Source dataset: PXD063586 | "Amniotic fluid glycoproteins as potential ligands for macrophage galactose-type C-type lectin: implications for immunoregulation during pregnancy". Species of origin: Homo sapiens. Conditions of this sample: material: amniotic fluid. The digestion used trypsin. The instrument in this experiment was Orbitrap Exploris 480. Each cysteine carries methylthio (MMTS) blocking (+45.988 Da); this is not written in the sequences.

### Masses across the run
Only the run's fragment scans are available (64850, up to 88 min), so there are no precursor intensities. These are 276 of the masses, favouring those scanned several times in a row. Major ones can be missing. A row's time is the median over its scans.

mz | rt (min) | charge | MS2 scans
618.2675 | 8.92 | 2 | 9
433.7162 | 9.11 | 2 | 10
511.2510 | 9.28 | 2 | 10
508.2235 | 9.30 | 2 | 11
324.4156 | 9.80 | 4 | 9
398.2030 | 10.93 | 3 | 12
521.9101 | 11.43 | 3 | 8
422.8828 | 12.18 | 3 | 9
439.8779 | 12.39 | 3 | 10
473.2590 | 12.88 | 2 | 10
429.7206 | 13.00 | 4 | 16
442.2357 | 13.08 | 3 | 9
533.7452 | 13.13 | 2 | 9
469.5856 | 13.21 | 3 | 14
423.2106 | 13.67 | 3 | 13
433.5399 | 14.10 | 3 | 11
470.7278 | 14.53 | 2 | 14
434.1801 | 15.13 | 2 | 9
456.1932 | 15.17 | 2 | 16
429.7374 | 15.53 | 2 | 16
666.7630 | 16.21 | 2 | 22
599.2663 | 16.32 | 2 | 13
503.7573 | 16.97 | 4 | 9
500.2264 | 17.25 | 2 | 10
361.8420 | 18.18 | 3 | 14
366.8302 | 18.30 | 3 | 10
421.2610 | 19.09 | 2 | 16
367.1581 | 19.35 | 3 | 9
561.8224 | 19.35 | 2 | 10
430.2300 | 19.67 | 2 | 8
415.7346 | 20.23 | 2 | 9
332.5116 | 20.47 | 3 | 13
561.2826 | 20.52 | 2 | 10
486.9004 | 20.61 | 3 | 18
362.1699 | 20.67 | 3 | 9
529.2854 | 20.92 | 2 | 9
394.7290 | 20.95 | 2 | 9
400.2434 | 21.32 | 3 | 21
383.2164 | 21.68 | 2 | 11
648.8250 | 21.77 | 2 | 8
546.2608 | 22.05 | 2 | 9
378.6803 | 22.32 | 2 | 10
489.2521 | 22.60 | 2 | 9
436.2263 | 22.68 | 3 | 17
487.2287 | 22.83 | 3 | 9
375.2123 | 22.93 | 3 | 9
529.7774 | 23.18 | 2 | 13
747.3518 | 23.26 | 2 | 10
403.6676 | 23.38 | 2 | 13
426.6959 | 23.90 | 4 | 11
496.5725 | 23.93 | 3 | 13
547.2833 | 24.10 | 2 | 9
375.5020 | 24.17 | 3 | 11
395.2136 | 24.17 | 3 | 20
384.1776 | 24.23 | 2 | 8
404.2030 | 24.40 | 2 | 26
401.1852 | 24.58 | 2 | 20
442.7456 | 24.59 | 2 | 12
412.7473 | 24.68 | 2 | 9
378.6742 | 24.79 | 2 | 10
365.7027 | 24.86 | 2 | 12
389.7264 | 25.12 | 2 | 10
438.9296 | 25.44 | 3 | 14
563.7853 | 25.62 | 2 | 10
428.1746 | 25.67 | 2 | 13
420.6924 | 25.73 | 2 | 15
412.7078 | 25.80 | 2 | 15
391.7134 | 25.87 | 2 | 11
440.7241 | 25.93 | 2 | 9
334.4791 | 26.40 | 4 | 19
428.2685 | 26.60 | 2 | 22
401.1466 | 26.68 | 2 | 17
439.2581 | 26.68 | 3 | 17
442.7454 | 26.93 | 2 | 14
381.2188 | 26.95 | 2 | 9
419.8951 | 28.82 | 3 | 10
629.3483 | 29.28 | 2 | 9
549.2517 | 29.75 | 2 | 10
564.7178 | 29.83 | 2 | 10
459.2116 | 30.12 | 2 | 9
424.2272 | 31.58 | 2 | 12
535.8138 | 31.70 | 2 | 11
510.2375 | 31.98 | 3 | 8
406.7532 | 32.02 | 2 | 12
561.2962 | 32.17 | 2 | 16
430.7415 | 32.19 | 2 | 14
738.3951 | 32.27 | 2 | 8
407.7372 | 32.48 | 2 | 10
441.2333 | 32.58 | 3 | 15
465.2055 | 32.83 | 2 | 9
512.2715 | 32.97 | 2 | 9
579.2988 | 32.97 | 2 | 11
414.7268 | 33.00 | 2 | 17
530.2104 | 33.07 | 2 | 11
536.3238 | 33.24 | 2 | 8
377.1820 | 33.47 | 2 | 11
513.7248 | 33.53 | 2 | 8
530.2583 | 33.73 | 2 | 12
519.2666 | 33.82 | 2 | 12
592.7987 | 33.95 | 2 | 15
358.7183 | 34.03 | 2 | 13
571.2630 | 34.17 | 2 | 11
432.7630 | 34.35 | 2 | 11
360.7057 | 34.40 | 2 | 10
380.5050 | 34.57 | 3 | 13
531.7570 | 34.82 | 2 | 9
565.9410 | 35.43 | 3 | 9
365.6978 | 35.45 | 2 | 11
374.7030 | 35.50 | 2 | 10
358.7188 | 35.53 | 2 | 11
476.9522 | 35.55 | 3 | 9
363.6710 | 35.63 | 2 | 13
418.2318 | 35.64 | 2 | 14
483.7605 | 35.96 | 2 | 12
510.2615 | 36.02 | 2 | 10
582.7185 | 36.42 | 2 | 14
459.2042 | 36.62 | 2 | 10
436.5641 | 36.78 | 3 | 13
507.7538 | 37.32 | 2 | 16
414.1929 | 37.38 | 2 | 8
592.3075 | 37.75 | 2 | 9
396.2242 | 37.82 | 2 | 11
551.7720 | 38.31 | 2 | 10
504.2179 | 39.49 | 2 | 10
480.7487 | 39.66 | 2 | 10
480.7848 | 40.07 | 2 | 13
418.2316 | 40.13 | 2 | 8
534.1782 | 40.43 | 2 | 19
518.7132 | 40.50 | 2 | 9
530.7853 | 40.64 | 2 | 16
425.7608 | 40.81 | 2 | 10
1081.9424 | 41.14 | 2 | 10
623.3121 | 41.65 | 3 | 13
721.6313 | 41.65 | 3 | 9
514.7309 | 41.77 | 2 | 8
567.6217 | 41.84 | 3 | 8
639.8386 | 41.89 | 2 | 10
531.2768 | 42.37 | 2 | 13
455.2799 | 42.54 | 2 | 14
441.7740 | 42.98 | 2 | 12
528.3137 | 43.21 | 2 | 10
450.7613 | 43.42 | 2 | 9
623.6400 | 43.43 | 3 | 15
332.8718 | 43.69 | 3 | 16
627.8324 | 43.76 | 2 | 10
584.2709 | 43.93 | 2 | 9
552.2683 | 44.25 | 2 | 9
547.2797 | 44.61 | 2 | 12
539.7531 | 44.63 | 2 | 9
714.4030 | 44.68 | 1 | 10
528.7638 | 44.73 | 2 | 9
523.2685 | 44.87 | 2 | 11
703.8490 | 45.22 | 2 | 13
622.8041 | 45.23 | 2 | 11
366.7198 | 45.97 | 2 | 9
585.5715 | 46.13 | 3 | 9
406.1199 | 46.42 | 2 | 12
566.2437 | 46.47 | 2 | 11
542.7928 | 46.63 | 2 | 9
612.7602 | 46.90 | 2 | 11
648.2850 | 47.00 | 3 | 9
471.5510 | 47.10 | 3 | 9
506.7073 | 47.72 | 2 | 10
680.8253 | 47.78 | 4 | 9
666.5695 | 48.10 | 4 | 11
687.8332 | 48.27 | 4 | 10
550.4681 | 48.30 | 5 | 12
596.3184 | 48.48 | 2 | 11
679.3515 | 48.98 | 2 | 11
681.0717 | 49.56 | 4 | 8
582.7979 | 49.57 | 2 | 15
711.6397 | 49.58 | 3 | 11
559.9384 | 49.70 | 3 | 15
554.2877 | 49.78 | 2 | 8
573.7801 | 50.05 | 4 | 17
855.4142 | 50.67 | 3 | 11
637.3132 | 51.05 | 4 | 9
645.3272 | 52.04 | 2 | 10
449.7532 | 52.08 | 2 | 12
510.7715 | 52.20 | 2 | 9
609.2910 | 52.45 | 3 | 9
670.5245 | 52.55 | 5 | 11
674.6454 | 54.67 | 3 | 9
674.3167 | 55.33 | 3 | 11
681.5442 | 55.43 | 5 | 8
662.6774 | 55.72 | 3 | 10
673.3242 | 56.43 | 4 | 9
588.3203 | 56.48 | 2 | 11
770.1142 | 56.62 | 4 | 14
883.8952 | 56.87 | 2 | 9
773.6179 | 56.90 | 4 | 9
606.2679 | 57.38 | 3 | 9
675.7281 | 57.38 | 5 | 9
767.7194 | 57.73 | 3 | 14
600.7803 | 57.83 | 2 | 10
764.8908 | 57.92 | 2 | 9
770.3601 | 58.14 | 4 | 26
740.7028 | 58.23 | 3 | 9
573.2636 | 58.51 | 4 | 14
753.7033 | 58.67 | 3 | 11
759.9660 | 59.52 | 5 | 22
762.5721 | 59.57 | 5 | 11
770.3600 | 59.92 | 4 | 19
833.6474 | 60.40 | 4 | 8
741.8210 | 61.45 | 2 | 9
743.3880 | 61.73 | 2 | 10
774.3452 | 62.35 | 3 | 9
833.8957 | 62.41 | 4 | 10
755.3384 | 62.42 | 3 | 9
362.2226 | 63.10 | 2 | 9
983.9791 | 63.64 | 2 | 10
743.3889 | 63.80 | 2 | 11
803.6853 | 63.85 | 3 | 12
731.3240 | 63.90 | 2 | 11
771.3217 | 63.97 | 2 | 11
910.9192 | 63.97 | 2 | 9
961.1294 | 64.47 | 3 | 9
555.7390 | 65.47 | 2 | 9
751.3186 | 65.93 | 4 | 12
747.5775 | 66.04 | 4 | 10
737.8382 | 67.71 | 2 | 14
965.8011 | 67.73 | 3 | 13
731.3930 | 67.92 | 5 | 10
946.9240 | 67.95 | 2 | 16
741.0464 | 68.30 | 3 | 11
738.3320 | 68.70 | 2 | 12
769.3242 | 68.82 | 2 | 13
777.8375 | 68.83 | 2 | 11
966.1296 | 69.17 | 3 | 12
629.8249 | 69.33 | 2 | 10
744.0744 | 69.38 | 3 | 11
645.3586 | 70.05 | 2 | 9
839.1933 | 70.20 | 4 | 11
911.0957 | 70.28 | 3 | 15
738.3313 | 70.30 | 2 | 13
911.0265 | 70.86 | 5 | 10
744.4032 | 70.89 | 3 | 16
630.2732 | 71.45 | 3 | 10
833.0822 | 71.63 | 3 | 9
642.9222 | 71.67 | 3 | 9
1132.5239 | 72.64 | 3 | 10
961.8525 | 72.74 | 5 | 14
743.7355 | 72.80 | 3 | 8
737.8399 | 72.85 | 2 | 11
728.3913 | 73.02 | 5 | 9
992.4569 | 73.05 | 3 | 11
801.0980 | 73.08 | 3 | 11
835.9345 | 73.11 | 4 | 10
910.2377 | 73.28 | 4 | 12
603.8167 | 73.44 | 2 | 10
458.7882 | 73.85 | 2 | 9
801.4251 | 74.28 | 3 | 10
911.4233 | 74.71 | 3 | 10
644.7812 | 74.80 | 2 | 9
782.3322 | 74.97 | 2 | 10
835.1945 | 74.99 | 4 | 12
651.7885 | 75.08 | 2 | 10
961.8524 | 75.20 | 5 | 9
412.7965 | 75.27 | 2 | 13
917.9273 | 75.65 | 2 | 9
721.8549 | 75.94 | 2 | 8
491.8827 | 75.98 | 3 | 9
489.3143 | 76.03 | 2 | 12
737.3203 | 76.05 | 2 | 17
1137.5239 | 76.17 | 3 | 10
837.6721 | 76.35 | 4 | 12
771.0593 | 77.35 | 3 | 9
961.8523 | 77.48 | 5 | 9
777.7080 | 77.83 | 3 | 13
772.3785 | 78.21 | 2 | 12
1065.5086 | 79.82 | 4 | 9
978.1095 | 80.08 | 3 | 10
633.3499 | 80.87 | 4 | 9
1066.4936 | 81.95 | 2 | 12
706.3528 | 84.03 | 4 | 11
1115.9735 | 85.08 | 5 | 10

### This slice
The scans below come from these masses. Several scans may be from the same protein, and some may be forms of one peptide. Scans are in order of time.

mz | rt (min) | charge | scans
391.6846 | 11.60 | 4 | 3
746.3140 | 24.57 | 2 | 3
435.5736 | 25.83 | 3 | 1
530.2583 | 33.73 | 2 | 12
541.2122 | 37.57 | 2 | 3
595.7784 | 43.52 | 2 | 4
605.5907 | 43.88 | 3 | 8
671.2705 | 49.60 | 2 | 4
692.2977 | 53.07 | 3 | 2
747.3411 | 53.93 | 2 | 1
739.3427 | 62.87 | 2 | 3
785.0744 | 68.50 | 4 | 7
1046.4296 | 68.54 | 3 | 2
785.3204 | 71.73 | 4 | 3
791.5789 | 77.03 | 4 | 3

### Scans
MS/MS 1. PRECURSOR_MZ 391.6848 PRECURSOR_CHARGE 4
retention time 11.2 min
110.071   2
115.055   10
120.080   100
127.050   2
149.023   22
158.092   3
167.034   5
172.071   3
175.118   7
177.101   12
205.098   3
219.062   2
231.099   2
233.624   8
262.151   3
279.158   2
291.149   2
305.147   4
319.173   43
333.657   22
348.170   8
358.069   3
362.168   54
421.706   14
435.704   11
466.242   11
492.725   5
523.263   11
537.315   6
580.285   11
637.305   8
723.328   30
Ion assignments:
- imm. H, 110.071
- imm. F, 120.080
- y1-NH3, 158.092
- internal GGG, 172.071
- y1, 175.118
- internal GF-CO, 177.101
- internal GF, 205.098
- y4^2+, 233.624
- y2, 262.151
- b7^2+, 305.147
- y3, 319.173
- b8^2+, 333.657
- b9^2+, 362.168
- b10^2+, 435.704
- y4, 466.242
- b12^2+, 492.725
- y5, 523.263
- y6, 580.285
- y7, 637.305
- b9, 723.328
Likeliest peptide: SRHGGGGGGFGGGGFGSR (99%)
Protein: Keratin, type II cytoskeletal 2 epidermal (KRT2, P35908) (or a close relative), a common contaminant

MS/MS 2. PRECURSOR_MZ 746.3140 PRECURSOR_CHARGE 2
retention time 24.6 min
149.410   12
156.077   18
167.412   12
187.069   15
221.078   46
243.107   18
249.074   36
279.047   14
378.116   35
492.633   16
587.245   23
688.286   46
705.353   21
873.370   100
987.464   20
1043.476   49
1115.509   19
Ion assignments:
- y1, 156.077
- a2, 221.078
- y2, 243.107
- b2, 249.074
- internal CE, 279.047
- b3, 378.116
- y5, 587.245
- y6, 688.286
- y8, 873.370
- y10, 1043.476
Likeliest peptide: VCEAGLGQTSQESH (99%)
Protein: C-type lectin domain family 10 member A (CLEC10A, Q8IUN9)

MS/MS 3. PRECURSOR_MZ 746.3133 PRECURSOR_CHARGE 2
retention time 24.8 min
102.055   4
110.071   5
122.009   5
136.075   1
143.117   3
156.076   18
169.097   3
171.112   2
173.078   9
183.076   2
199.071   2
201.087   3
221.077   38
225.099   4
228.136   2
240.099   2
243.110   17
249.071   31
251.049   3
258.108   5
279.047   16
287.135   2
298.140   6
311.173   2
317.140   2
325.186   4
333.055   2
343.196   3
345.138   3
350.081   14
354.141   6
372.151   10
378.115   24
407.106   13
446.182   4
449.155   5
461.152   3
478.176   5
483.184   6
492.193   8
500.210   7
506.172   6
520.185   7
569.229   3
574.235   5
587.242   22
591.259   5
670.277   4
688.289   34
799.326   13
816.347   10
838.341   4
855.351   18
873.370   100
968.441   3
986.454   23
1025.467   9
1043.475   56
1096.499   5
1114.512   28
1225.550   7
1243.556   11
The same precursor as scan 2 and at about the same time. The peaks in common include that scan's b2, b3, y1, y2, y5, y6, y8 and y10.
Ion assignments:
- imm. E, 102.055
- imm. H, 110.071
- internal GL-CO, 143.117
- y1, 156.076
- internal GL, 171.112
- internal EA-H2O, 183.076
- internal EA, 201.087
- a2, 221.077
- y2-H2O, 225.099
- internal GLG, 228.136
- internal QE-H2O, 240.099
- y2, 243.110
- b2, 249.071
- internal QE, 258.108
- internal CE, 279.047
- internal GQT, 287.135
- internal SQE, 345.138
- internal CEA, 350.081
- y3-H2O, 354.141
- y3, 372.151
- b3, 378.115
- internal CEAG, 407.106
- b4, 449.155
- a5, 478.176
- y4-NH3, 483.184
- y4, 500.210
- b5, 506.172
- y5-H2O, 569.229
- y5, 587.242
- y6-H2O, 670.277
- y6, 688.289
- y7-NH3, 799.326
- y7, 816.347
- y8-H2O, 855.351
- y8, 873.370
- y9-H2O, 968.441
- y9, 986.454
- y10-H2O, 1025.467
- y10, 1043.475
- y11-H2O, 1096.499
- y11, 1114.512
- y12-H2O, 1225.550
- y12, 1243.556
Likeliest peptide: VCEAGLGQTSQESH (99%)
Protein: C-type lectin domain family 10 member A (CLEC10A, Q8IUN9)

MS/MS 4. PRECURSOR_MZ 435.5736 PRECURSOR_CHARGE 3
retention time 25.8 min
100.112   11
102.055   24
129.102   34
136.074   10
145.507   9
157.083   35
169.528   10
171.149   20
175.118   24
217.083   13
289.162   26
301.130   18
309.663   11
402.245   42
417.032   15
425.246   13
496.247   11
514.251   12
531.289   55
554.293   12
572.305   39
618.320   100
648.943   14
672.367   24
Ion assignments: -
Likeliest peptide: not identified

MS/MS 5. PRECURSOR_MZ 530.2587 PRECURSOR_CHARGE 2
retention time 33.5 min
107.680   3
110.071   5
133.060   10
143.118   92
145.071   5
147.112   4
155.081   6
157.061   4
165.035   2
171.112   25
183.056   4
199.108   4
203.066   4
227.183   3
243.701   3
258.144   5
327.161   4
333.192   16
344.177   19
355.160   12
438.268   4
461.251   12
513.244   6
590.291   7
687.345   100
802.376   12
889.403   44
Ion assignments:
- a2, 143.118
- y1, 147.112
- b2, 171.112
- internal SD, 203.066
- b3, 258.144
- y2, 333.192
- y6^2+, 344.177
- b4-H2O, 355.160
- y4, 461.251
- y5, 590.291
- y6, 687.345
- y7, 802.376
- y8, 889.403
Likeliest peptide: GLSDPEGAWK (99%)
Protein: C-type lectin domain family 10 member A (CLEC10A, Q8IUN9)

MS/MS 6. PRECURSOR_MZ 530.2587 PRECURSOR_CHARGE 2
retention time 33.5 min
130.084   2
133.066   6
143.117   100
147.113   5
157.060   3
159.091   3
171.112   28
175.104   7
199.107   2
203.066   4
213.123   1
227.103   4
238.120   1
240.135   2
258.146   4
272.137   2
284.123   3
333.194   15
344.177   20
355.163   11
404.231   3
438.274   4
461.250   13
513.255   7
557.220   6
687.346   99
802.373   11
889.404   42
Same precursor as scan 5 and at about the same time. Shared peaks include that scan's b3, y1, y2, y4, y6, y6^2+, y7 and y8.
Ion assignments:
- a2, 143.117
- y1, 147.113
- imm. W, 159.091
- b2, 171.112
- internal PE-CO, 199.107
- internal SD, 203.066
- internal PE, 227.103
- b3-H2O, 240.135
- b3, 258.146
- internal PEG, 284.123
- y2, 333.194
- y6^2+, 344.177
- b4-H2O, 355.163
- y3, 404.231
- y4, 461.250
- y6, 687.346
- y7, 802.373
- y8, 889.404
Likeliest peptide: GLSDPEGAWK (99%)
Protein: C-type lectin domain family 10 member A (CLEC10A, Q8IUN9)

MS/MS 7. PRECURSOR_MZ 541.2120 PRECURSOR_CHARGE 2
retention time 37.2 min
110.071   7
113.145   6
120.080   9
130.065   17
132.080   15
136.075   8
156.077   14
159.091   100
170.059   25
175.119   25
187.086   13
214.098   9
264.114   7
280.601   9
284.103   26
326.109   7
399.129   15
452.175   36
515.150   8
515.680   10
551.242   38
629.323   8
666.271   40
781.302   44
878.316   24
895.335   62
Ion assignments:
- imm. W, 159.091
- y1, 175.119
- b2-NH3, 284.103
- b3-NH3, 399.129
- y3, 452.175
- y4, 551.242
- y5, 666.271
- y6, 781.302
- y7-NH3, 878.316
- y7, 895.335
Likeliest peptide: WNDDVCQR (99%)
Protein: C-type lectin domain family 10 member A (CLEC10A, Q8IUN9) (or a close relative)

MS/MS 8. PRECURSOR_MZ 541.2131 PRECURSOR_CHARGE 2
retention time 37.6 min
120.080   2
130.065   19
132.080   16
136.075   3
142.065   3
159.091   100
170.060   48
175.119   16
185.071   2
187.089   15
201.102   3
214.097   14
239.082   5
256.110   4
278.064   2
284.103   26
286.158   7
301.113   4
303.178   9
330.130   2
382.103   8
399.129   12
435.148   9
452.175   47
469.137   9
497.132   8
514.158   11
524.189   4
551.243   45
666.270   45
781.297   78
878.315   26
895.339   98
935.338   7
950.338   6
Same precursor as scan 7 and at about the same time. Shared peaks include scan 7's y1, y3, y4, y5, y6 and y7.
Ion assignments:
- imm. W, 159.091
- y1, 175.119
- internal CQ, 278.064
- b2-NH3, 284.103
- y2, 303.178
- internal DDV, 330.130
- b3-NH3, 399.129
- y3-NH3, 435.148
- y3, 452.175
- b4-NH3, 514.158
- y4, 551.243
- y5, 666.270
- y6, 781.297
- y7-NH3, 878.315
- y7, 895.339
Likeliest peptide: WNDDVCQR (99%)
Protein: C-type lectin domain family 10 member A (CLEC10A, Q8IUN9) (or a close relative)

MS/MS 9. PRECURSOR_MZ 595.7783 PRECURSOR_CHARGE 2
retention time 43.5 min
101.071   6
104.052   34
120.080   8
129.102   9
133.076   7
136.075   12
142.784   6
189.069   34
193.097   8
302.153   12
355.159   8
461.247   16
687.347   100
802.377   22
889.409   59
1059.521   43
Compared with scan 5, this peptide measures about 131.04 Da heavier. Recurring here: scan 5's y4, y6, y7 and y8. Shifted by that mass: that scan's b2 to 302.153 (b3 here).
Ion assignments:
- imm. M, 104.052
- y1-H2O, 129.102
- b2, 189.069
- b3, 302.153
- internal PEGA, 355.159
- y4, 461.247
- y6, 687.347
- y7, 802.377
- y8, 889.409
- y10, 1059.521
Likeliest peptide: MGLSDPEGAWK (99%)
Protein: C-type lectin domain family 10 member A (CLEC10A, Q8IUN9)

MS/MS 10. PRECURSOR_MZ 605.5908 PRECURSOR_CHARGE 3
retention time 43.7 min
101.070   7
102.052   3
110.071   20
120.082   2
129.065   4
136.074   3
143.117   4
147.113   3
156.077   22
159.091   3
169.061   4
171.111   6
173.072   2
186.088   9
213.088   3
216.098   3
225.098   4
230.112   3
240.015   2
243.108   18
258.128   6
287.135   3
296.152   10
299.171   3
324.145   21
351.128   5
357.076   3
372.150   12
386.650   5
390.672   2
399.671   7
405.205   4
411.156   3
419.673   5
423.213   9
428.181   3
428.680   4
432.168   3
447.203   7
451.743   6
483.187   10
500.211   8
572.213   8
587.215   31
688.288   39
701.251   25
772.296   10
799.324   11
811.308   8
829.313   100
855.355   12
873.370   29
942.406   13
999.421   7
Relative to scan 2, the neutral mass is about 323.14 Da heavier. The peaks in common include that scan's y1, y2, y6 and y8. Moved by the same mass: scan 2's b2 to 572.213 (b4 here), b3 to 701.251 (b5 here).
Ion assignments:
- imm. Q, 101.070
- imm. H, 110.071
- internal AG, 129.065
- internal GL-CO, 143.117
- y1, 156.077
- imm. W, 159.091
- internal GL, 171.111
- internal GQ, 186.088
- internal SQ, 216.098
- y2-H2O, 225.098
- internal QT, 230.112
- y2, 243.108
- internal GQT, 287.135
- a2, 296.152
- internal LGQ, 299.171
- b2, 324.145
- b5^2+, 351.128
- y3, 372.150
- b6^2+, 386.650
- y7-H2O^2+, 399.671
- b3-H2O, 405.205
- b3, 423.213
- y8-H2O^2+, 428.181
- y8-NH3^2+, 428.680
- y4-NH3, 483.187
- y4, 500.211
- b4, 572.213
- y6, 688.288
- b5, 701.251
- b6, 772.296
- y7-NH3, 799.324
- b7-H2O, 811.308
- b7, 829.313
- y8-H2O, 855.355
- y8, 873.370
- b8, 942.406
- b9, 999.421
Likeliest peptide: HWVCEAGLGQTSQESH (99%)
Protein: C-type lectin domain family 10 member A (CLEC10A, Q8IUN9)

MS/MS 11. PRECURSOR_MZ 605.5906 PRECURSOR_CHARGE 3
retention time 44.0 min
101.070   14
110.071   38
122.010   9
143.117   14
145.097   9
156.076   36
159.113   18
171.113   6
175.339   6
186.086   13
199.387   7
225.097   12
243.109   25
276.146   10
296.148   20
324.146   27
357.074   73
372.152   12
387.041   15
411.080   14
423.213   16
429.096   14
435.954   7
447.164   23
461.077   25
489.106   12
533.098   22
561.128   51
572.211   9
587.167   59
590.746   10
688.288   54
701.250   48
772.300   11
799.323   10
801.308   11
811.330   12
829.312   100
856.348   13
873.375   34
The same precursor as scan 10 and at about the same time. Recurring here: that scan's b5, b6, b7, y1, y2, y3, y6 and y8.
Ion assignments:
- imm. Q, 101.070
- imm. H, 110.071
- internal GL-CO, 143.117
- y1, 156.076
- internal GL, 171.113
- internal GQ, 186.086
- y2-H2O, 225.097
- y2, 243.109
- a2, 296.148
- b2, 324.146
- y3, 372.152
- b3, 423.213
- b4, 572.211
- y6, 688.288
- b5, 701.250
- b6, 772.300
- y7-NH3, 799.323
- b7, 829.312
- y8-NH3, 856.348
- y8, 873.375
Likeliest peptide: HWVCEAGLGQTSQESH (99%)
Protein: C-type lectin domain family 10 member A (CLEC10A, Q8IUN9)

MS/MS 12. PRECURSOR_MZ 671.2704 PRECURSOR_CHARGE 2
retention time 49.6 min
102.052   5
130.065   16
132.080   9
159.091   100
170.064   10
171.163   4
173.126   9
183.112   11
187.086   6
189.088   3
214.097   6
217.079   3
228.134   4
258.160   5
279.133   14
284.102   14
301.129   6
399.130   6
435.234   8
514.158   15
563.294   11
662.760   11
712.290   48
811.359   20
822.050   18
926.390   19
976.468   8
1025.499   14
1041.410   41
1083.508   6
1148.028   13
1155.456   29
Relative to scan 8, the neutral mass is about 260.11 Da heavier. Shifted by that mass: scan 8's y1 to 435.234 (y3 here), y2 to 563.294 (y4 here), y3 to 712.290 (y5 here), y4 to 811.359 (y6 here), y5 to 926.390 (y7 here).
Ion assignments:
- imm. W, 159.091
- y2, 279.133
- b2-NH3, 284.102
- b2, 301.129
- b3-NH3, 399.130
- y3, 435.234
- b4-NH3, 514.158
- y4, 563.294
- precursor-NH3^2+, 662.760
- y5, 712.290
- y6, 811.359
- y7, 926.390
- y8, 1041.410
- y9, 1155.456
Likeliest peptide: WNDDVCQRPY (99%)
Protein: C-type lectin domain family 10 member A (CLEC10A, Q8IUN9) (or a close relative)

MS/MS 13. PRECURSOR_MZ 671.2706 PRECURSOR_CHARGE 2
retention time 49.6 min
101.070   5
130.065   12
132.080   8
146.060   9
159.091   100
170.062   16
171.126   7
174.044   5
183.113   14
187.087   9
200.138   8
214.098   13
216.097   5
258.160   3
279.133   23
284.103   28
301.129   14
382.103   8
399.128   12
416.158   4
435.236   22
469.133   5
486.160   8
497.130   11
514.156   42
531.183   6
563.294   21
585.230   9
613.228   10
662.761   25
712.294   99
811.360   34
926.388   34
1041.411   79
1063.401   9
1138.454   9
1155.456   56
Same precursor as scan 12 and at about the same time. Shared peaks include that scan's y2, y3, y4, y5, y6, y7, y8 and y9.
Ion assignments:
- imm. Q, 101.070
- imm. W, 159.091
- y2, 279.133
- b2-NH3, 284.103
- b2, 301.129
- b3-NH3, 399.128
- b3, 416.158
- y3, 435.236
- b4-NH3, 514.156
- b4, 531.183
- y4, 563.294
- b5-NH3, 613.228
- precursor-NH3^2+, 662.761
- y5, 712.294
- y6, 811.360
- y7, 926.388
- y8, 1041.411
- b8, 1063.401
- y9, 1155.456
Likeliest peptide: WNDDVCQRPY (99%)
Protein: C-type lectin domain family 10 member A (CLEC10A, Q8IUN9) (or a close relative)

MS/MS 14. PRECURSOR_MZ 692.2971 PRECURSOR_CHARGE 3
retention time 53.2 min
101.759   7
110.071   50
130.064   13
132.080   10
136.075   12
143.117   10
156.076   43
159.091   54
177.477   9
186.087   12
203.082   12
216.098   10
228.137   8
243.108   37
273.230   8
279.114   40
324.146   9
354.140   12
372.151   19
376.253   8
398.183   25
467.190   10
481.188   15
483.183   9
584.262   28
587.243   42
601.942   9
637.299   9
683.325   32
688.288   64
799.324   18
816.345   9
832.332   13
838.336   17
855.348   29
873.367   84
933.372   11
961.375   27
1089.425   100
Against scan 10, the neutral mass is about 260.12 Da heavier. Recurring here: scan 10's y1, y2, y3, y6 and y8. Moved by the same mass, divided by the ion's charge: scan 10's b2 to 584.262 (b4 here), b3 to 683.325 (b5 here), b4 to 832.332 (b6 here), b5 to 961.375 (b7 here), b5^2+ to 481.188 (b7^2+ here).
Ion assignments:
- imm. H, 110.071
- imm. Y, 136.075
- y1, 156.076
- imm. W, 159.091
- internal GQ, 186.087
- internal SQ, 216.098
- y2, 243.108
- internal HW, 324.146
- y3-H2O, 354.140
- y3, 372.151
- b3, 398.183
- b7^2+, 481.188
- y4-NH3, 483.183
- b4, 584.262
- y5, 587.243
- b5, 683.325
- y6, 688.288
- y7-NH3, 799.324
- y7, 816.345
- b6, 832.332
- y8-H2O, 855.348
- y8, 873.367
- a7, 933.372
- b7, 961.375
- b9, 1089.425
Likeliest peptide: PYHWVCEAGLGQTSQESH (99%)
Protein: C-type lectin domain family 10 member A (CLEC10A, Q8IUN9)

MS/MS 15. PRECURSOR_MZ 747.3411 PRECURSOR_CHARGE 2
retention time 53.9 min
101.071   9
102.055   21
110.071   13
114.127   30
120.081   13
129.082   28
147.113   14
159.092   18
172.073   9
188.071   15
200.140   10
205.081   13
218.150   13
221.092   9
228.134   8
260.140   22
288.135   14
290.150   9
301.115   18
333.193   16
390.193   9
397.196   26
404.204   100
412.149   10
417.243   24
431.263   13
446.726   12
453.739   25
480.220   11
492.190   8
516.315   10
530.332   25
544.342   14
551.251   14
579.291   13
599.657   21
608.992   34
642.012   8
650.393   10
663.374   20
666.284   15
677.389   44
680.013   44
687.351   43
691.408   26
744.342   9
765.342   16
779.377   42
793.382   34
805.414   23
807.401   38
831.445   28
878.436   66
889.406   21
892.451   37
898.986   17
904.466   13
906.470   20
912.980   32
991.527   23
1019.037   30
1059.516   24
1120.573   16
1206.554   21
Relative to scan 9, this peptide measures about 303.13 Da heavier. Shared peaks include that scan's y6, y8 and y10. Moved by the same mass: scan 9's b2 to 492.190 (b4 here).
Ion assignments:
- imm. E, 102.055
- y1, 147.113
- imm. W, 159.092
- a2, 260.140
- b2, 288.135
- y2, 333.193
- b4, 492.190
- y6, 687.351
- y8, 889.406
- y10, 1059.516
- y11, 1206.554
Likeliest peptide: TWM[+15.9949]GLSDPEGAWK (85%)
Protein: C-type lectin domain family 10 member A (CLEC10A, Q8IUN9)

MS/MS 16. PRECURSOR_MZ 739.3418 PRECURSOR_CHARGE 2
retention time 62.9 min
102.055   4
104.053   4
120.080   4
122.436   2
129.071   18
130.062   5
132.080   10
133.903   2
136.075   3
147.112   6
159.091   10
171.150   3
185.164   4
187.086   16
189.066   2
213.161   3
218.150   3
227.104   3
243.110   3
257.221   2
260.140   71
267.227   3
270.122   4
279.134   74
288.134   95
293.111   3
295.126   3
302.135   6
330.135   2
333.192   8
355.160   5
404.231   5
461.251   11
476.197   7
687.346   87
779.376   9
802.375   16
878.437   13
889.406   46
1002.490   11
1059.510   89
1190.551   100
Against scan 15, the neutral mass is about 16.00 Da lighter. Shared peaks include that scan's b2, y1, y2, y6, y8 and y10. Shifted by that mass: that scan's b4 to 476.197, y11 to 1190.551.
Ion assignments:
- imm. E, 102.055
- imm. M, 104.053
- y1, 147.112
- imm. W, 159.091
- internal PE, 227.104
- a2, 260.140
- b2-H2O, 270.122
- b2, 288.134
- y2, 333.192
- internal PEGA, 355.160
- y3, 404.231
- y4, 461.251
- b4, 476.197
- y6, 687.346
- y7, 802.375
- y8, 889.406
- y9, 1002.490
- y10, 1059.510
- y11, 1190.551
Likeliest peptide: TWMGLSDPEGAWK (99%)
Protein: C-type lectin domain family 10 member A (CLEC10A, Q8IUN9)

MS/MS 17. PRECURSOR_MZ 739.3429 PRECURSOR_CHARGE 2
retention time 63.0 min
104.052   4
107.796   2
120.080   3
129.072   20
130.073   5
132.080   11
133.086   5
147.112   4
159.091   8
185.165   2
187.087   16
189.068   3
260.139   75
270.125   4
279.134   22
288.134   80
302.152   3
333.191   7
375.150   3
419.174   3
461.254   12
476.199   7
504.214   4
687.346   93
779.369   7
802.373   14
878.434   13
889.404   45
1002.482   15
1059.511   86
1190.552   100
The same precursor as scan 16 and at about the same time. Recurring here: that scan's y2, y4, y6, y7, y8, y9, y10 and y11.
Ion assignments:
- imm. M, 104.052
- y1, 147.112
- imm. W, 159.091
- internal MG, 189.068
- a2, 260.139
- b2-H2O, 270.125
- b2, 288.134
- internal MGL, 302.152
- y2, 333.191
- internal WMG, 375.150
- b3, 419.174
- y4, 461.254
- b4, 476.199
- y6, 687.346
- y7, 802.373
- y8, 889.404
- y9, 1002.482
- y10, 1059.511
- y11, 1190.552
Likeliest peptide: TWMGLSDPEGAWK (99%)
Protein: C-type lectin domain family 10 member A (CLEC10A, Q8IUN9)

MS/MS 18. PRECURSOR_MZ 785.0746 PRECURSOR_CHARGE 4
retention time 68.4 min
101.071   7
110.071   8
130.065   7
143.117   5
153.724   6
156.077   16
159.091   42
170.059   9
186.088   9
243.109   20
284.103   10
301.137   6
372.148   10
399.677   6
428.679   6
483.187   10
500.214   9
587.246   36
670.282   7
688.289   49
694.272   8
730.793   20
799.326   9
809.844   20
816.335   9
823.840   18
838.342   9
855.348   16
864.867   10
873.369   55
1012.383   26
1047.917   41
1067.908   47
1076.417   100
Compared with scan 14, the neutral mass is about 1062.40 Da heavier. The peaks in common include that scan's y1, y2, y3, y5, y6, y7 and y8. Moved by the same mass, divided by the ion's charge: scan 14's b7^2+ to 1012.383 (b15^2+ here).
Ion assignments:
- imm. Q, 101.071
- imm. H, 110.071
- y1, 156.077
- imm. W, 159.091
- internal GQ, 186.088
- y2, 243.109
- b2-NH3, 284.103
- y3, 372.148
- y7-H2O^2+, 399.677
- y8-NH3^2+, 428.679
- y4-NH3, 483.187
- y4, 500.214
- y5, 587.246
- y6-H2O, 670.282
- y6, 688.289
- b11^2+, 730.793
- y7-NH3, 799.326
- y7, 816.335
- b12^2+, 823.840
- y8-H2O, 855.348
- b13-NH3^2+, 864.867
- y8, 873.369
- b15^2+, 1012.383
- b16^2+, 1047.917
- b17-NH3^2+, 1067.908
- b17^2+, 1076.417
Likeliest peptide: WNDDVCQRPYHWVCEAGLGQTSQESH (99%)
Protein: C-type lectin domain family 10 member A (CLEC10A, Q8IUN9)

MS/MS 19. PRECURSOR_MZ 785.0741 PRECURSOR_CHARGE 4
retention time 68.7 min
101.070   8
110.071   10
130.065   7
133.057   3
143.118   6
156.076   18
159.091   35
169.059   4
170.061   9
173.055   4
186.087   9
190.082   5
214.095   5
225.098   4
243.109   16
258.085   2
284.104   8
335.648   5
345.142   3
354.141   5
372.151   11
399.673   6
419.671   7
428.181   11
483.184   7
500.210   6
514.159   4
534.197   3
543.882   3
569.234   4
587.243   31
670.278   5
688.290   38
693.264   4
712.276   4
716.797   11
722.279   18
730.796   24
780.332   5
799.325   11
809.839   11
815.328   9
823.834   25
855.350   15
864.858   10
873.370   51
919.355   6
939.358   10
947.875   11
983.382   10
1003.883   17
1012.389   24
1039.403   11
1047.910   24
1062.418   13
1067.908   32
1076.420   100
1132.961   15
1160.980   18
The same precursor as scan 18 and at about the same time. Recurring here: scan 18's b17^2+, y1, y2, y3, y4, y5, y6 and y8.
Ion assignments:
- imm. Q, 101.070
- imm. H, 110.071
- y1, 156.076
- imm. W, 159.091
- internal GQ, 186.087
- y2-H2O, 225.098
- y2, 243.109
- b2-NH3, 284.104
- internal SQE, 345.142
- y3-H2O, 354.141
- y3, 372.151
- y7-H2O^2+, 399.673
- y8-H2O^2+, 428.181
- y4-NH3, 483.184
- y4, 500.210
- b4-NH3, 514.159
- y5-H2O, 569.234
- y5, 587.243
- y6-H2O, 670.278
- y6, 688.290
- b11-NH3^2+, 722.279
- b11^2+, 730.796
- y7-NH3, 799.325
- b12-NH3^2+, 815.328
- b12^2+, 823.834
- b13-NH3^2+, 864.858
- y8, 873.370
- b14-NH3^2+, 939.358
- b14^2+, 947.875
- b15-NH3^2+, 1003.883
- b15^2+, 1012.389
- b16-NH3^2+, 1039.403
- b16^2+, 1047.910
- b17-NH3^2+, 1067.908
- b17^2+, 1076.420
- b18^2+, 1132.961
Likeliest peptide: WNDDVCQRPYHWVCEAGLGQTSQESH (99%)
Protein: C-type lectin domain family 10 member A (CLEC10A, Q8IUN9)

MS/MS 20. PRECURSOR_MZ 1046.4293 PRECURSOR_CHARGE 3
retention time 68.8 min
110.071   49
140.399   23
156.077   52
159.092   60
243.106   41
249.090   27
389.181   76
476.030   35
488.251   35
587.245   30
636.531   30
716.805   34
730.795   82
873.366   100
Same neutral mass as scan 19, in a different charge state and at about the same time. Shared peaks include scan 19's b11^2+, y1, y2, y5 and y8.
Ion assignments:
- imm. H, 110.071
- y1, 156.077
- imm. W, 159.092
- y2, 243.106
- y5, 587.245
- b11^2+, 730.795
- y8, 873.366
Likeliest peptide: WNDDVCQRPYHWVCEAGLGQTSQESH (60%)
Protein: C-type lectin domain family 10 member A (CLEC10A, Q8IUN9), if the peptide is right

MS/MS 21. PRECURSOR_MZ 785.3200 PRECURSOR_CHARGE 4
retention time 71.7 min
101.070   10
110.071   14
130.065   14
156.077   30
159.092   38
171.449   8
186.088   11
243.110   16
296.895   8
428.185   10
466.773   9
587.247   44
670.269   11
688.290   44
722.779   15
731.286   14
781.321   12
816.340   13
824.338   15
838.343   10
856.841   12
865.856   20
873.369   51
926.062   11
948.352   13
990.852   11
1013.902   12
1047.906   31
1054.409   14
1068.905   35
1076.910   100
Compared with scan 18, this peptide measures about 0.98 Da heavier. Shared peaks include that scan's y1, y2, y5, y6, y7 and y8. Shifted by that mass, divided by the ion's charge: scan 18's b11^2+ to 731.286, b12^2+ to 824.338, b17^2+ to 1076.910.
Ion assignments:
- imm. Q, 101.070
- imm. H, 110.071
- y1, 156.077
- imm. W, 159.092
- internal GQ, 186.088
- y2, 243.110
- y8-H2O^2+, 428.185
- y5, 587.247
- y6-H2O, 670.269
- y6, 688.290
- b11-NH3^2+, 722.779
- b11^2+, 731.286
- y7, 816.340
- b12^2+, 824.338
- y8, 873.369
- b14^2+, 948.352
- b17^2+, 1076.910
Likeliest peptide: WN[+0.9840]DDVCQRPYHWVCEAGLGQTSQESH (70%); WNDDVCQ[+0.9840]RPYHWVCEAGLGQTSQESH (15%)
These differ only in where the modification sits.
Protein: C-type lectin domain family 10 member A (CLEC10A, Q8IUN9), if the peptide is right

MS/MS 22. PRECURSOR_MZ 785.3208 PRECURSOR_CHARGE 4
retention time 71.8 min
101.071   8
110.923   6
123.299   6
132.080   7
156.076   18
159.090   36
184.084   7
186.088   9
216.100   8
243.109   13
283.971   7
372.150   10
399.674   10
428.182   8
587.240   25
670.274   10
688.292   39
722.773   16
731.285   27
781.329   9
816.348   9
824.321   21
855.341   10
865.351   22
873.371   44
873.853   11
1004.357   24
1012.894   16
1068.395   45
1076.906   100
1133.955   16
Relative to scan 18, the neutral mass is about 0.98 Da heavier. Shared peaks include scan 18's y1, y2, y3, y5, y6, y7 and y8. Shifted by that mass, divided by the ion's charge: that scan's b11^2+ to 731.285, b12^2+ to 824.321, b15^2+ to 1012.894, b17^2+ to 1076.906.
Ion assignments:
- imm. Q, 101.071
- y1, 156.076
- imm. W, 159.090
- internal GQ, 186.088
- y2, 243.109
- y3, 372.150
- y7-H2O^2+, 399.674
- y8-H2O^2+, 428.182
- y5, 587.240
- y6-H2O, 670.274
- y6, 688.292
- b11-NH3^2+, 722.773
- b11^2+, 731.285
- y7, 816.348
- b12^2+, 824.321
- b13-NH3^2+, 865.351
- y8, 873.371
- b13^2+, 873.853
- b15-NH3^2+, 1004.357
- b15^2+, 1012.894
- b17-NH3^2+, 1068.395
- b17^2+, 1076.906
Likeliest peptide: WN[+0.9840]DDVCQRPYHWVCEAGLGQTSQESH (65%); WNDDVCQ[+0.9840]RPYHWVCEAGLGQTSQESH (15%)
These differ only in where the modification sits.
Protein: C-type lectin domain family 10 member A (CLEC10A, Q8IUN9), if the peptide is right

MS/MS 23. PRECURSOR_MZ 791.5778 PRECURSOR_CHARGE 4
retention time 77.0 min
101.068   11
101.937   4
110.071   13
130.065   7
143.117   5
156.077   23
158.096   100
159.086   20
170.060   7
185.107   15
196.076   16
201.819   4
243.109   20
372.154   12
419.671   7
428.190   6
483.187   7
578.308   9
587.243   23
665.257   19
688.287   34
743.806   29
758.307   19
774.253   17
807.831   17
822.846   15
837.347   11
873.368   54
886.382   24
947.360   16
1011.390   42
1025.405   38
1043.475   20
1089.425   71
Ion assignments:
- imm. H, 110.071
- y1, 156.077
- a1, 185.107
- y2, 243.109
- y3, 372.154
- y8-H2O^2+, 428.190
- y4-NH3, 483.187
- y5, 587.243
- y6, 688.287
- b11^2+, 743.806
- y8, 873.368
- b13^2+, 886.382
- b15^2+, 1025.405
- y10, 1043.475
- b8, 1089.425
Likeliest peptide: [+26.0157]-WNDDVCQRPYHWVCEAGLGQTSQESH (30%)
Protein: C-type lectin domain family 10 member A (CLEC10A, Q8IUN9), if the peptide is right

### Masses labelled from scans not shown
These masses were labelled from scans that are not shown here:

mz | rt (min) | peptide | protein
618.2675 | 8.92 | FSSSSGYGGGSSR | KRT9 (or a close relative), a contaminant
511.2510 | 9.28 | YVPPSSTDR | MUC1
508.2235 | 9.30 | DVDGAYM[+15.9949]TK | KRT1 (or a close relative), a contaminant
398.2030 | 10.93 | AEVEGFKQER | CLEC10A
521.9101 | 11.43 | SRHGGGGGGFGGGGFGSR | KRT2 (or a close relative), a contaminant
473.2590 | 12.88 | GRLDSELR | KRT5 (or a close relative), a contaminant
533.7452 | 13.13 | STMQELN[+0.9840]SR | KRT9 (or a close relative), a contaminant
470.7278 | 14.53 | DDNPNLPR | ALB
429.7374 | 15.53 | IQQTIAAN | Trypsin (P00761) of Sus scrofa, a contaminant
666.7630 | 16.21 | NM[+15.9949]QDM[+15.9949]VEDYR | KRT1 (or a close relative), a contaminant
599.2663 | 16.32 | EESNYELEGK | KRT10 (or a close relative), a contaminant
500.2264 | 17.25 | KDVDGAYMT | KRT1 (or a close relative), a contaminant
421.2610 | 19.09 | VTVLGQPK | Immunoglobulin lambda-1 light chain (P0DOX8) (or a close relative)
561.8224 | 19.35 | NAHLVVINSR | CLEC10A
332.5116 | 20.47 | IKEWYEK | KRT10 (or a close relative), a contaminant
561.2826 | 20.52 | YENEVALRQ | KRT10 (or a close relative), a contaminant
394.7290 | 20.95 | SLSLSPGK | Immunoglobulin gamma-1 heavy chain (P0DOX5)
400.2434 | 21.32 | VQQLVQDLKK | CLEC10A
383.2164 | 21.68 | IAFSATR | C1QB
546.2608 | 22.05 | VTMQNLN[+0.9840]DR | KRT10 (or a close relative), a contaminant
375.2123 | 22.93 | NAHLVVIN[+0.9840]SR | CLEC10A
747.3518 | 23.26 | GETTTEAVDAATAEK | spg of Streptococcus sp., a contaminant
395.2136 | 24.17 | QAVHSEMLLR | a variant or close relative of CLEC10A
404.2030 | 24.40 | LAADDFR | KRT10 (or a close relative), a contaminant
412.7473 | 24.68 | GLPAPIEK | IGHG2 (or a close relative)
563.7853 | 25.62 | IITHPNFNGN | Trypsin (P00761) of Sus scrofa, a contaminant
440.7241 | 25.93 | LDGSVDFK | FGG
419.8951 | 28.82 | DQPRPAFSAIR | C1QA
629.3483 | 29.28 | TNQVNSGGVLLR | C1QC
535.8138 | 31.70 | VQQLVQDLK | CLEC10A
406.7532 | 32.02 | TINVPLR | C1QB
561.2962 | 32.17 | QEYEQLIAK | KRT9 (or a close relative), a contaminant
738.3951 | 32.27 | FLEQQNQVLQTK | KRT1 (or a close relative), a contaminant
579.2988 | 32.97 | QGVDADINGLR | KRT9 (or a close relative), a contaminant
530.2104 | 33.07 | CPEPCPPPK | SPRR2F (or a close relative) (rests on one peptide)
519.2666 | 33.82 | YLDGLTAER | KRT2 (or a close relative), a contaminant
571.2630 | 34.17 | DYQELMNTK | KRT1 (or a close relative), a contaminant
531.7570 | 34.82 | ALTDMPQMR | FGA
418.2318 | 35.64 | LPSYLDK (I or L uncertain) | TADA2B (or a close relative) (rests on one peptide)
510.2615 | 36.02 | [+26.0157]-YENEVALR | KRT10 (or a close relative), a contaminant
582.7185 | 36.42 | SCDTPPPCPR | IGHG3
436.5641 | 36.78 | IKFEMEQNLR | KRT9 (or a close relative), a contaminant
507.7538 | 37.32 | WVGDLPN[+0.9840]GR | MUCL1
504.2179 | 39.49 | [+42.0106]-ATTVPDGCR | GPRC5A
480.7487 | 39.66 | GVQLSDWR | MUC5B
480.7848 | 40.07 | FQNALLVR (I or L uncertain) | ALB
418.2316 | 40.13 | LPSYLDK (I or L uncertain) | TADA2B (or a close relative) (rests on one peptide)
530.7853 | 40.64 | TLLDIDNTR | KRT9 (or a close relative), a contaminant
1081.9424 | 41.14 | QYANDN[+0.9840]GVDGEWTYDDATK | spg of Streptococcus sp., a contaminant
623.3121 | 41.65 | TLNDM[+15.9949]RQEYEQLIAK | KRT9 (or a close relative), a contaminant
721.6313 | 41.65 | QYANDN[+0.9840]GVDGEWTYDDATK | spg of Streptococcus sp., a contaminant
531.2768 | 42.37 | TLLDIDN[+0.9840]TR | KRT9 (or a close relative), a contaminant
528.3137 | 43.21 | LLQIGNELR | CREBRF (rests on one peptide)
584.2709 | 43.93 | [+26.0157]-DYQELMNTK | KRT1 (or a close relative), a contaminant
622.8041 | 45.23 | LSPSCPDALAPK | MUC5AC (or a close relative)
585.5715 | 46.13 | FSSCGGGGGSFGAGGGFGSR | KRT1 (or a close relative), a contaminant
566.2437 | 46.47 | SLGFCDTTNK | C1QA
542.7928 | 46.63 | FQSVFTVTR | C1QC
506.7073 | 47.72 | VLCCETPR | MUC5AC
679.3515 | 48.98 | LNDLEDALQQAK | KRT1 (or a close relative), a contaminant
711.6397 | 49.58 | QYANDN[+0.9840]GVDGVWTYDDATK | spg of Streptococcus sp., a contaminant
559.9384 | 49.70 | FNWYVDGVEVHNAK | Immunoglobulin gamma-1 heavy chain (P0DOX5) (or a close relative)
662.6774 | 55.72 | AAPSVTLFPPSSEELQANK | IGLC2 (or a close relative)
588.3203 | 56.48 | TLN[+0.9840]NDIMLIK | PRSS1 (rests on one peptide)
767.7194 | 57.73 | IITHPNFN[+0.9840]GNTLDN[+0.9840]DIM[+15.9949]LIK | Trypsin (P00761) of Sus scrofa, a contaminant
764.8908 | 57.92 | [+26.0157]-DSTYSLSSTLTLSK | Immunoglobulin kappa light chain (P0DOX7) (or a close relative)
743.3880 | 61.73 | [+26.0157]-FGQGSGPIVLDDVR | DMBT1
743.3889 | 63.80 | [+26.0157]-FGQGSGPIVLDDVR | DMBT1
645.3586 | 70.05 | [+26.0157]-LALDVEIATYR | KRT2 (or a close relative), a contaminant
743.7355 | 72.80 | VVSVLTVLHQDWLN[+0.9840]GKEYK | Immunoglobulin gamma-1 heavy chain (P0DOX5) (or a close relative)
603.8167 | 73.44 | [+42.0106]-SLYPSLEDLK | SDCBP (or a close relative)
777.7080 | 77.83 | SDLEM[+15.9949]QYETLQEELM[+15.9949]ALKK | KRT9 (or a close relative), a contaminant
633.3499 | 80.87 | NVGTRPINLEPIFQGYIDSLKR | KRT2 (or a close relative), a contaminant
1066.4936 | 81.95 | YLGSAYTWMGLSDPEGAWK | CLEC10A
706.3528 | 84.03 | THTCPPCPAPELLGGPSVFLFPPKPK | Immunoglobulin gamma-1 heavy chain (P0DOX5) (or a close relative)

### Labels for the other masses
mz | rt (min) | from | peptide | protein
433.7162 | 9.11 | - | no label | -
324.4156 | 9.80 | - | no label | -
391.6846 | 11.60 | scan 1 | SRHGGGGGGFGGGGFGSR | KRT2 (or a close relative), a contaminant
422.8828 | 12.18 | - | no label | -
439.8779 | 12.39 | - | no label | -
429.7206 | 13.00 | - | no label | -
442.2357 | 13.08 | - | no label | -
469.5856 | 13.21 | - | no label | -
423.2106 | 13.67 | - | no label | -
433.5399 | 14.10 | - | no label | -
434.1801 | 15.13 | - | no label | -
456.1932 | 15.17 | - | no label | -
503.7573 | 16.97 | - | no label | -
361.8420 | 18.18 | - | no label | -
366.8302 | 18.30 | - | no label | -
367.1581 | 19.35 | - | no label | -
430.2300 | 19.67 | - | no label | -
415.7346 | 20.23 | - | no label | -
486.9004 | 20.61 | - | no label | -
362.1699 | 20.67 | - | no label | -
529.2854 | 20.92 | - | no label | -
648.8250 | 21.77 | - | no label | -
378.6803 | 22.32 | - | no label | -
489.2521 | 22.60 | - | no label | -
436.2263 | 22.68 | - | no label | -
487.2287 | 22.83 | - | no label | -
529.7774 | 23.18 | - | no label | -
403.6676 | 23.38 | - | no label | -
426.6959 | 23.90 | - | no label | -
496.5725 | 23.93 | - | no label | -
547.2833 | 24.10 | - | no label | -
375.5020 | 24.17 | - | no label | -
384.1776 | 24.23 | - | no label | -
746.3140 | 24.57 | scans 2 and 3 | VCEAGLGQTSQESH | CLEC10A
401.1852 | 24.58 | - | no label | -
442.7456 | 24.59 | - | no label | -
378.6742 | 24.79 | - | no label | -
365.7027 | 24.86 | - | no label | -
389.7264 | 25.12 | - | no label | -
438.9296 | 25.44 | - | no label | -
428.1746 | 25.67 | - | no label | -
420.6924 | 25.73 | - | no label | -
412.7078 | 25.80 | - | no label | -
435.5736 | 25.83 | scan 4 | no label | -
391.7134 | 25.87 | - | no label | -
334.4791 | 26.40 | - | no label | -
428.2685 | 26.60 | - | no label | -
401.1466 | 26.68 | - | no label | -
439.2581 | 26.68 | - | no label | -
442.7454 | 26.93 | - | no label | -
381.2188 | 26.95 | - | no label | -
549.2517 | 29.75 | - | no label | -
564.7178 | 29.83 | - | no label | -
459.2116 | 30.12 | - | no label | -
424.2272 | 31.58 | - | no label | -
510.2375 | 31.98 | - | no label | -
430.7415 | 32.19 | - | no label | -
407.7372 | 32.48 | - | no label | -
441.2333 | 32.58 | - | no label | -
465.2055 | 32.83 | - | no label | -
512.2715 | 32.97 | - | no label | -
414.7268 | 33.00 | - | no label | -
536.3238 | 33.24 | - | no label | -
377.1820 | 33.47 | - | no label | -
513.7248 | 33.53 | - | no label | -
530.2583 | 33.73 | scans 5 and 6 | GLSDPEGAWK | CLEC10A
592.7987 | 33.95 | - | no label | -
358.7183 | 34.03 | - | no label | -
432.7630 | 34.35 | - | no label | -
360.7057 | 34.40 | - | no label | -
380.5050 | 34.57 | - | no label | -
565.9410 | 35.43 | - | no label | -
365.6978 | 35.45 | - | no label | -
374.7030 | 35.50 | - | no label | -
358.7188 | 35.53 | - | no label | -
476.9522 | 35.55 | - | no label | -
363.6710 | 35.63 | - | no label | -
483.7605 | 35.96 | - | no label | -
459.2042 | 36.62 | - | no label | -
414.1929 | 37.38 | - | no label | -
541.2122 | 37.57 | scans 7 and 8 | WNDDVCQR | CLEC10A (or a close relative)
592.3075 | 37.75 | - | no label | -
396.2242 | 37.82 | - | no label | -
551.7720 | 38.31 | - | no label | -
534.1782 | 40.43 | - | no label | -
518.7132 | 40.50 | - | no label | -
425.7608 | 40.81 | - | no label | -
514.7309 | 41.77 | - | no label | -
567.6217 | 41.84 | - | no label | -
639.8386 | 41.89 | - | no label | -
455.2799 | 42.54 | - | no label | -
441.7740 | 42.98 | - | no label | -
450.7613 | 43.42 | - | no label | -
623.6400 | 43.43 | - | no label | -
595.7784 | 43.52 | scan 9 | MGLSDPEGAWK | CLEC10A
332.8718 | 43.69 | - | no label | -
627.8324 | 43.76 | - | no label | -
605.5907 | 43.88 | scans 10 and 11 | HWVCEAGLGQTSQESH | CLEC10A
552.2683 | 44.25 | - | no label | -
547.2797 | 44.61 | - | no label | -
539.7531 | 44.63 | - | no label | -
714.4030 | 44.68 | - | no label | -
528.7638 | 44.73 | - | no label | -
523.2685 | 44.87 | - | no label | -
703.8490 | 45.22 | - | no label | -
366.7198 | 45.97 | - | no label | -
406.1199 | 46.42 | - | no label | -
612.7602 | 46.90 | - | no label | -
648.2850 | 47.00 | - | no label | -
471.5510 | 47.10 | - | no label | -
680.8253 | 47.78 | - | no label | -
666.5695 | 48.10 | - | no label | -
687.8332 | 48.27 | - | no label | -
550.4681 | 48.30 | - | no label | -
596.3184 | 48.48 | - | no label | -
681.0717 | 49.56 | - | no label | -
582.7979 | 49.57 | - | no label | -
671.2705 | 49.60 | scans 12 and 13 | WNDDVCQRPY | CLEC10A (or a close relative)
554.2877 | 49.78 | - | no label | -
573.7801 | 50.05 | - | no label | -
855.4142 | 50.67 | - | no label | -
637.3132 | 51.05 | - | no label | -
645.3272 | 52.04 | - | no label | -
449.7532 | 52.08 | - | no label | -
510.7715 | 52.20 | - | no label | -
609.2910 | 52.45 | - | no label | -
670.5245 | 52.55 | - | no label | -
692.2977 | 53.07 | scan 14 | PYHWVCEAGLGQTSQESH | CLEC10A
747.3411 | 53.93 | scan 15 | TWM[+15.9949]GLSDPEGAWK | CLEC10A
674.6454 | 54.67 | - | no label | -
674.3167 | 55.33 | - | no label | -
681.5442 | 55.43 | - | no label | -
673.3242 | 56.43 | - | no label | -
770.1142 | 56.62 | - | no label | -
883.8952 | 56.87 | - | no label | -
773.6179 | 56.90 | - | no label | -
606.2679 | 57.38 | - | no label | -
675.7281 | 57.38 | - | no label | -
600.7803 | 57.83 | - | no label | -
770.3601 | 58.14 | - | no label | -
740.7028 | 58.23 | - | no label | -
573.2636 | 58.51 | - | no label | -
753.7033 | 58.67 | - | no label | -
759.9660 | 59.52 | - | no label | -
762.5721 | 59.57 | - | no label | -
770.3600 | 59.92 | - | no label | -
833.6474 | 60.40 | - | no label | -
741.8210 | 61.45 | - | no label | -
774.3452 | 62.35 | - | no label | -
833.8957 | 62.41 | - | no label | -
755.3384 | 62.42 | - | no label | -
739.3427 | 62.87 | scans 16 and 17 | TWMGLSDPEGAWK | CLEC10A
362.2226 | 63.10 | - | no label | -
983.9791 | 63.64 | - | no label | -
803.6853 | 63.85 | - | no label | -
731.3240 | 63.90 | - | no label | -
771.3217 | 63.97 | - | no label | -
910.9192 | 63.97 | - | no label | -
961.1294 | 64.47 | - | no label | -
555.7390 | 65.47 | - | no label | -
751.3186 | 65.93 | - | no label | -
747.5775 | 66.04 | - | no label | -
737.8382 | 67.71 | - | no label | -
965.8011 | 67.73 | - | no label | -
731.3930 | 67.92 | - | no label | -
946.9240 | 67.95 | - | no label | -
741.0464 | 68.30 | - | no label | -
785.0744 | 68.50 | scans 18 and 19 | WNDDVCQRPYHWVCEAGLGQTSQESH | CLEC10A
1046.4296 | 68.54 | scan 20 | WNDDVCQRPYHWVCEAGLGQTSQESH (uncertain) | CLEC10A, if the peptide is right
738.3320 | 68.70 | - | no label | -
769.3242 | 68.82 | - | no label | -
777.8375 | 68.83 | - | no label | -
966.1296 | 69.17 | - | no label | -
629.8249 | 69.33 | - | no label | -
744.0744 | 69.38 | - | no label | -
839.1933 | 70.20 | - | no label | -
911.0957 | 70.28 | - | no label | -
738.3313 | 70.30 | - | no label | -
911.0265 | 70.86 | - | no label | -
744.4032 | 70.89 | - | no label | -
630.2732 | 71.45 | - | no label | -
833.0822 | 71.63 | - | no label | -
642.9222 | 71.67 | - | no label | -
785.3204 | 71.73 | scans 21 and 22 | WN[+0.9840]DDVCQRPYHWVCEAGLGQTSQESH (uncertain) | CLEC10A, if the peptide is right
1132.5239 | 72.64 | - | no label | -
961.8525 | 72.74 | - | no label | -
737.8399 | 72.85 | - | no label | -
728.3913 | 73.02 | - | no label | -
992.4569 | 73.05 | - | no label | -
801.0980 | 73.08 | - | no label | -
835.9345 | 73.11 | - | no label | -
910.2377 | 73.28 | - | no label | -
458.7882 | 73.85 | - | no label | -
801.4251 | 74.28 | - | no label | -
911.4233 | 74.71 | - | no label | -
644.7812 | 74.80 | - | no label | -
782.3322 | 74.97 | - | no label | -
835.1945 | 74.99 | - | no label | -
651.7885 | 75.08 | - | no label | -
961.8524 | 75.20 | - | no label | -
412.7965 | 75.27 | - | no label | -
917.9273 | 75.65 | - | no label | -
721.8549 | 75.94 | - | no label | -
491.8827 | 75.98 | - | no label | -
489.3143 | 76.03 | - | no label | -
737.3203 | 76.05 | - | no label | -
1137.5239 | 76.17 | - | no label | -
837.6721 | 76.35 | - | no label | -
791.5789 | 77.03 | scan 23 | [+26.0157]-WNDDVCQRPYHWVCEAGLGQTSQESH (only a guess) | CLEC10A, if the peptide is right
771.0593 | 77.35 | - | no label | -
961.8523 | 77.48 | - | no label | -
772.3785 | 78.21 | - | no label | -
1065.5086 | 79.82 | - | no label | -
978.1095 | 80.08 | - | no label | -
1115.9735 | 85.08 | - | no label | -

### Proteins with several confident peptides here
- Scans 2, 3, 5, 6, 7, 8, 9, 10, 11, 12, 13, 14, 15, 16, 17, 18 and 19: 9 peptides of C-type lectin domain family 10 member A (CLEC10A, Q8IUN9). These scans cover residues 237-249 and 291-316 of its 316 residues. 2 of the peptides could also come from a close relative. Scans 20, 21, 22 and 23 may belong here too.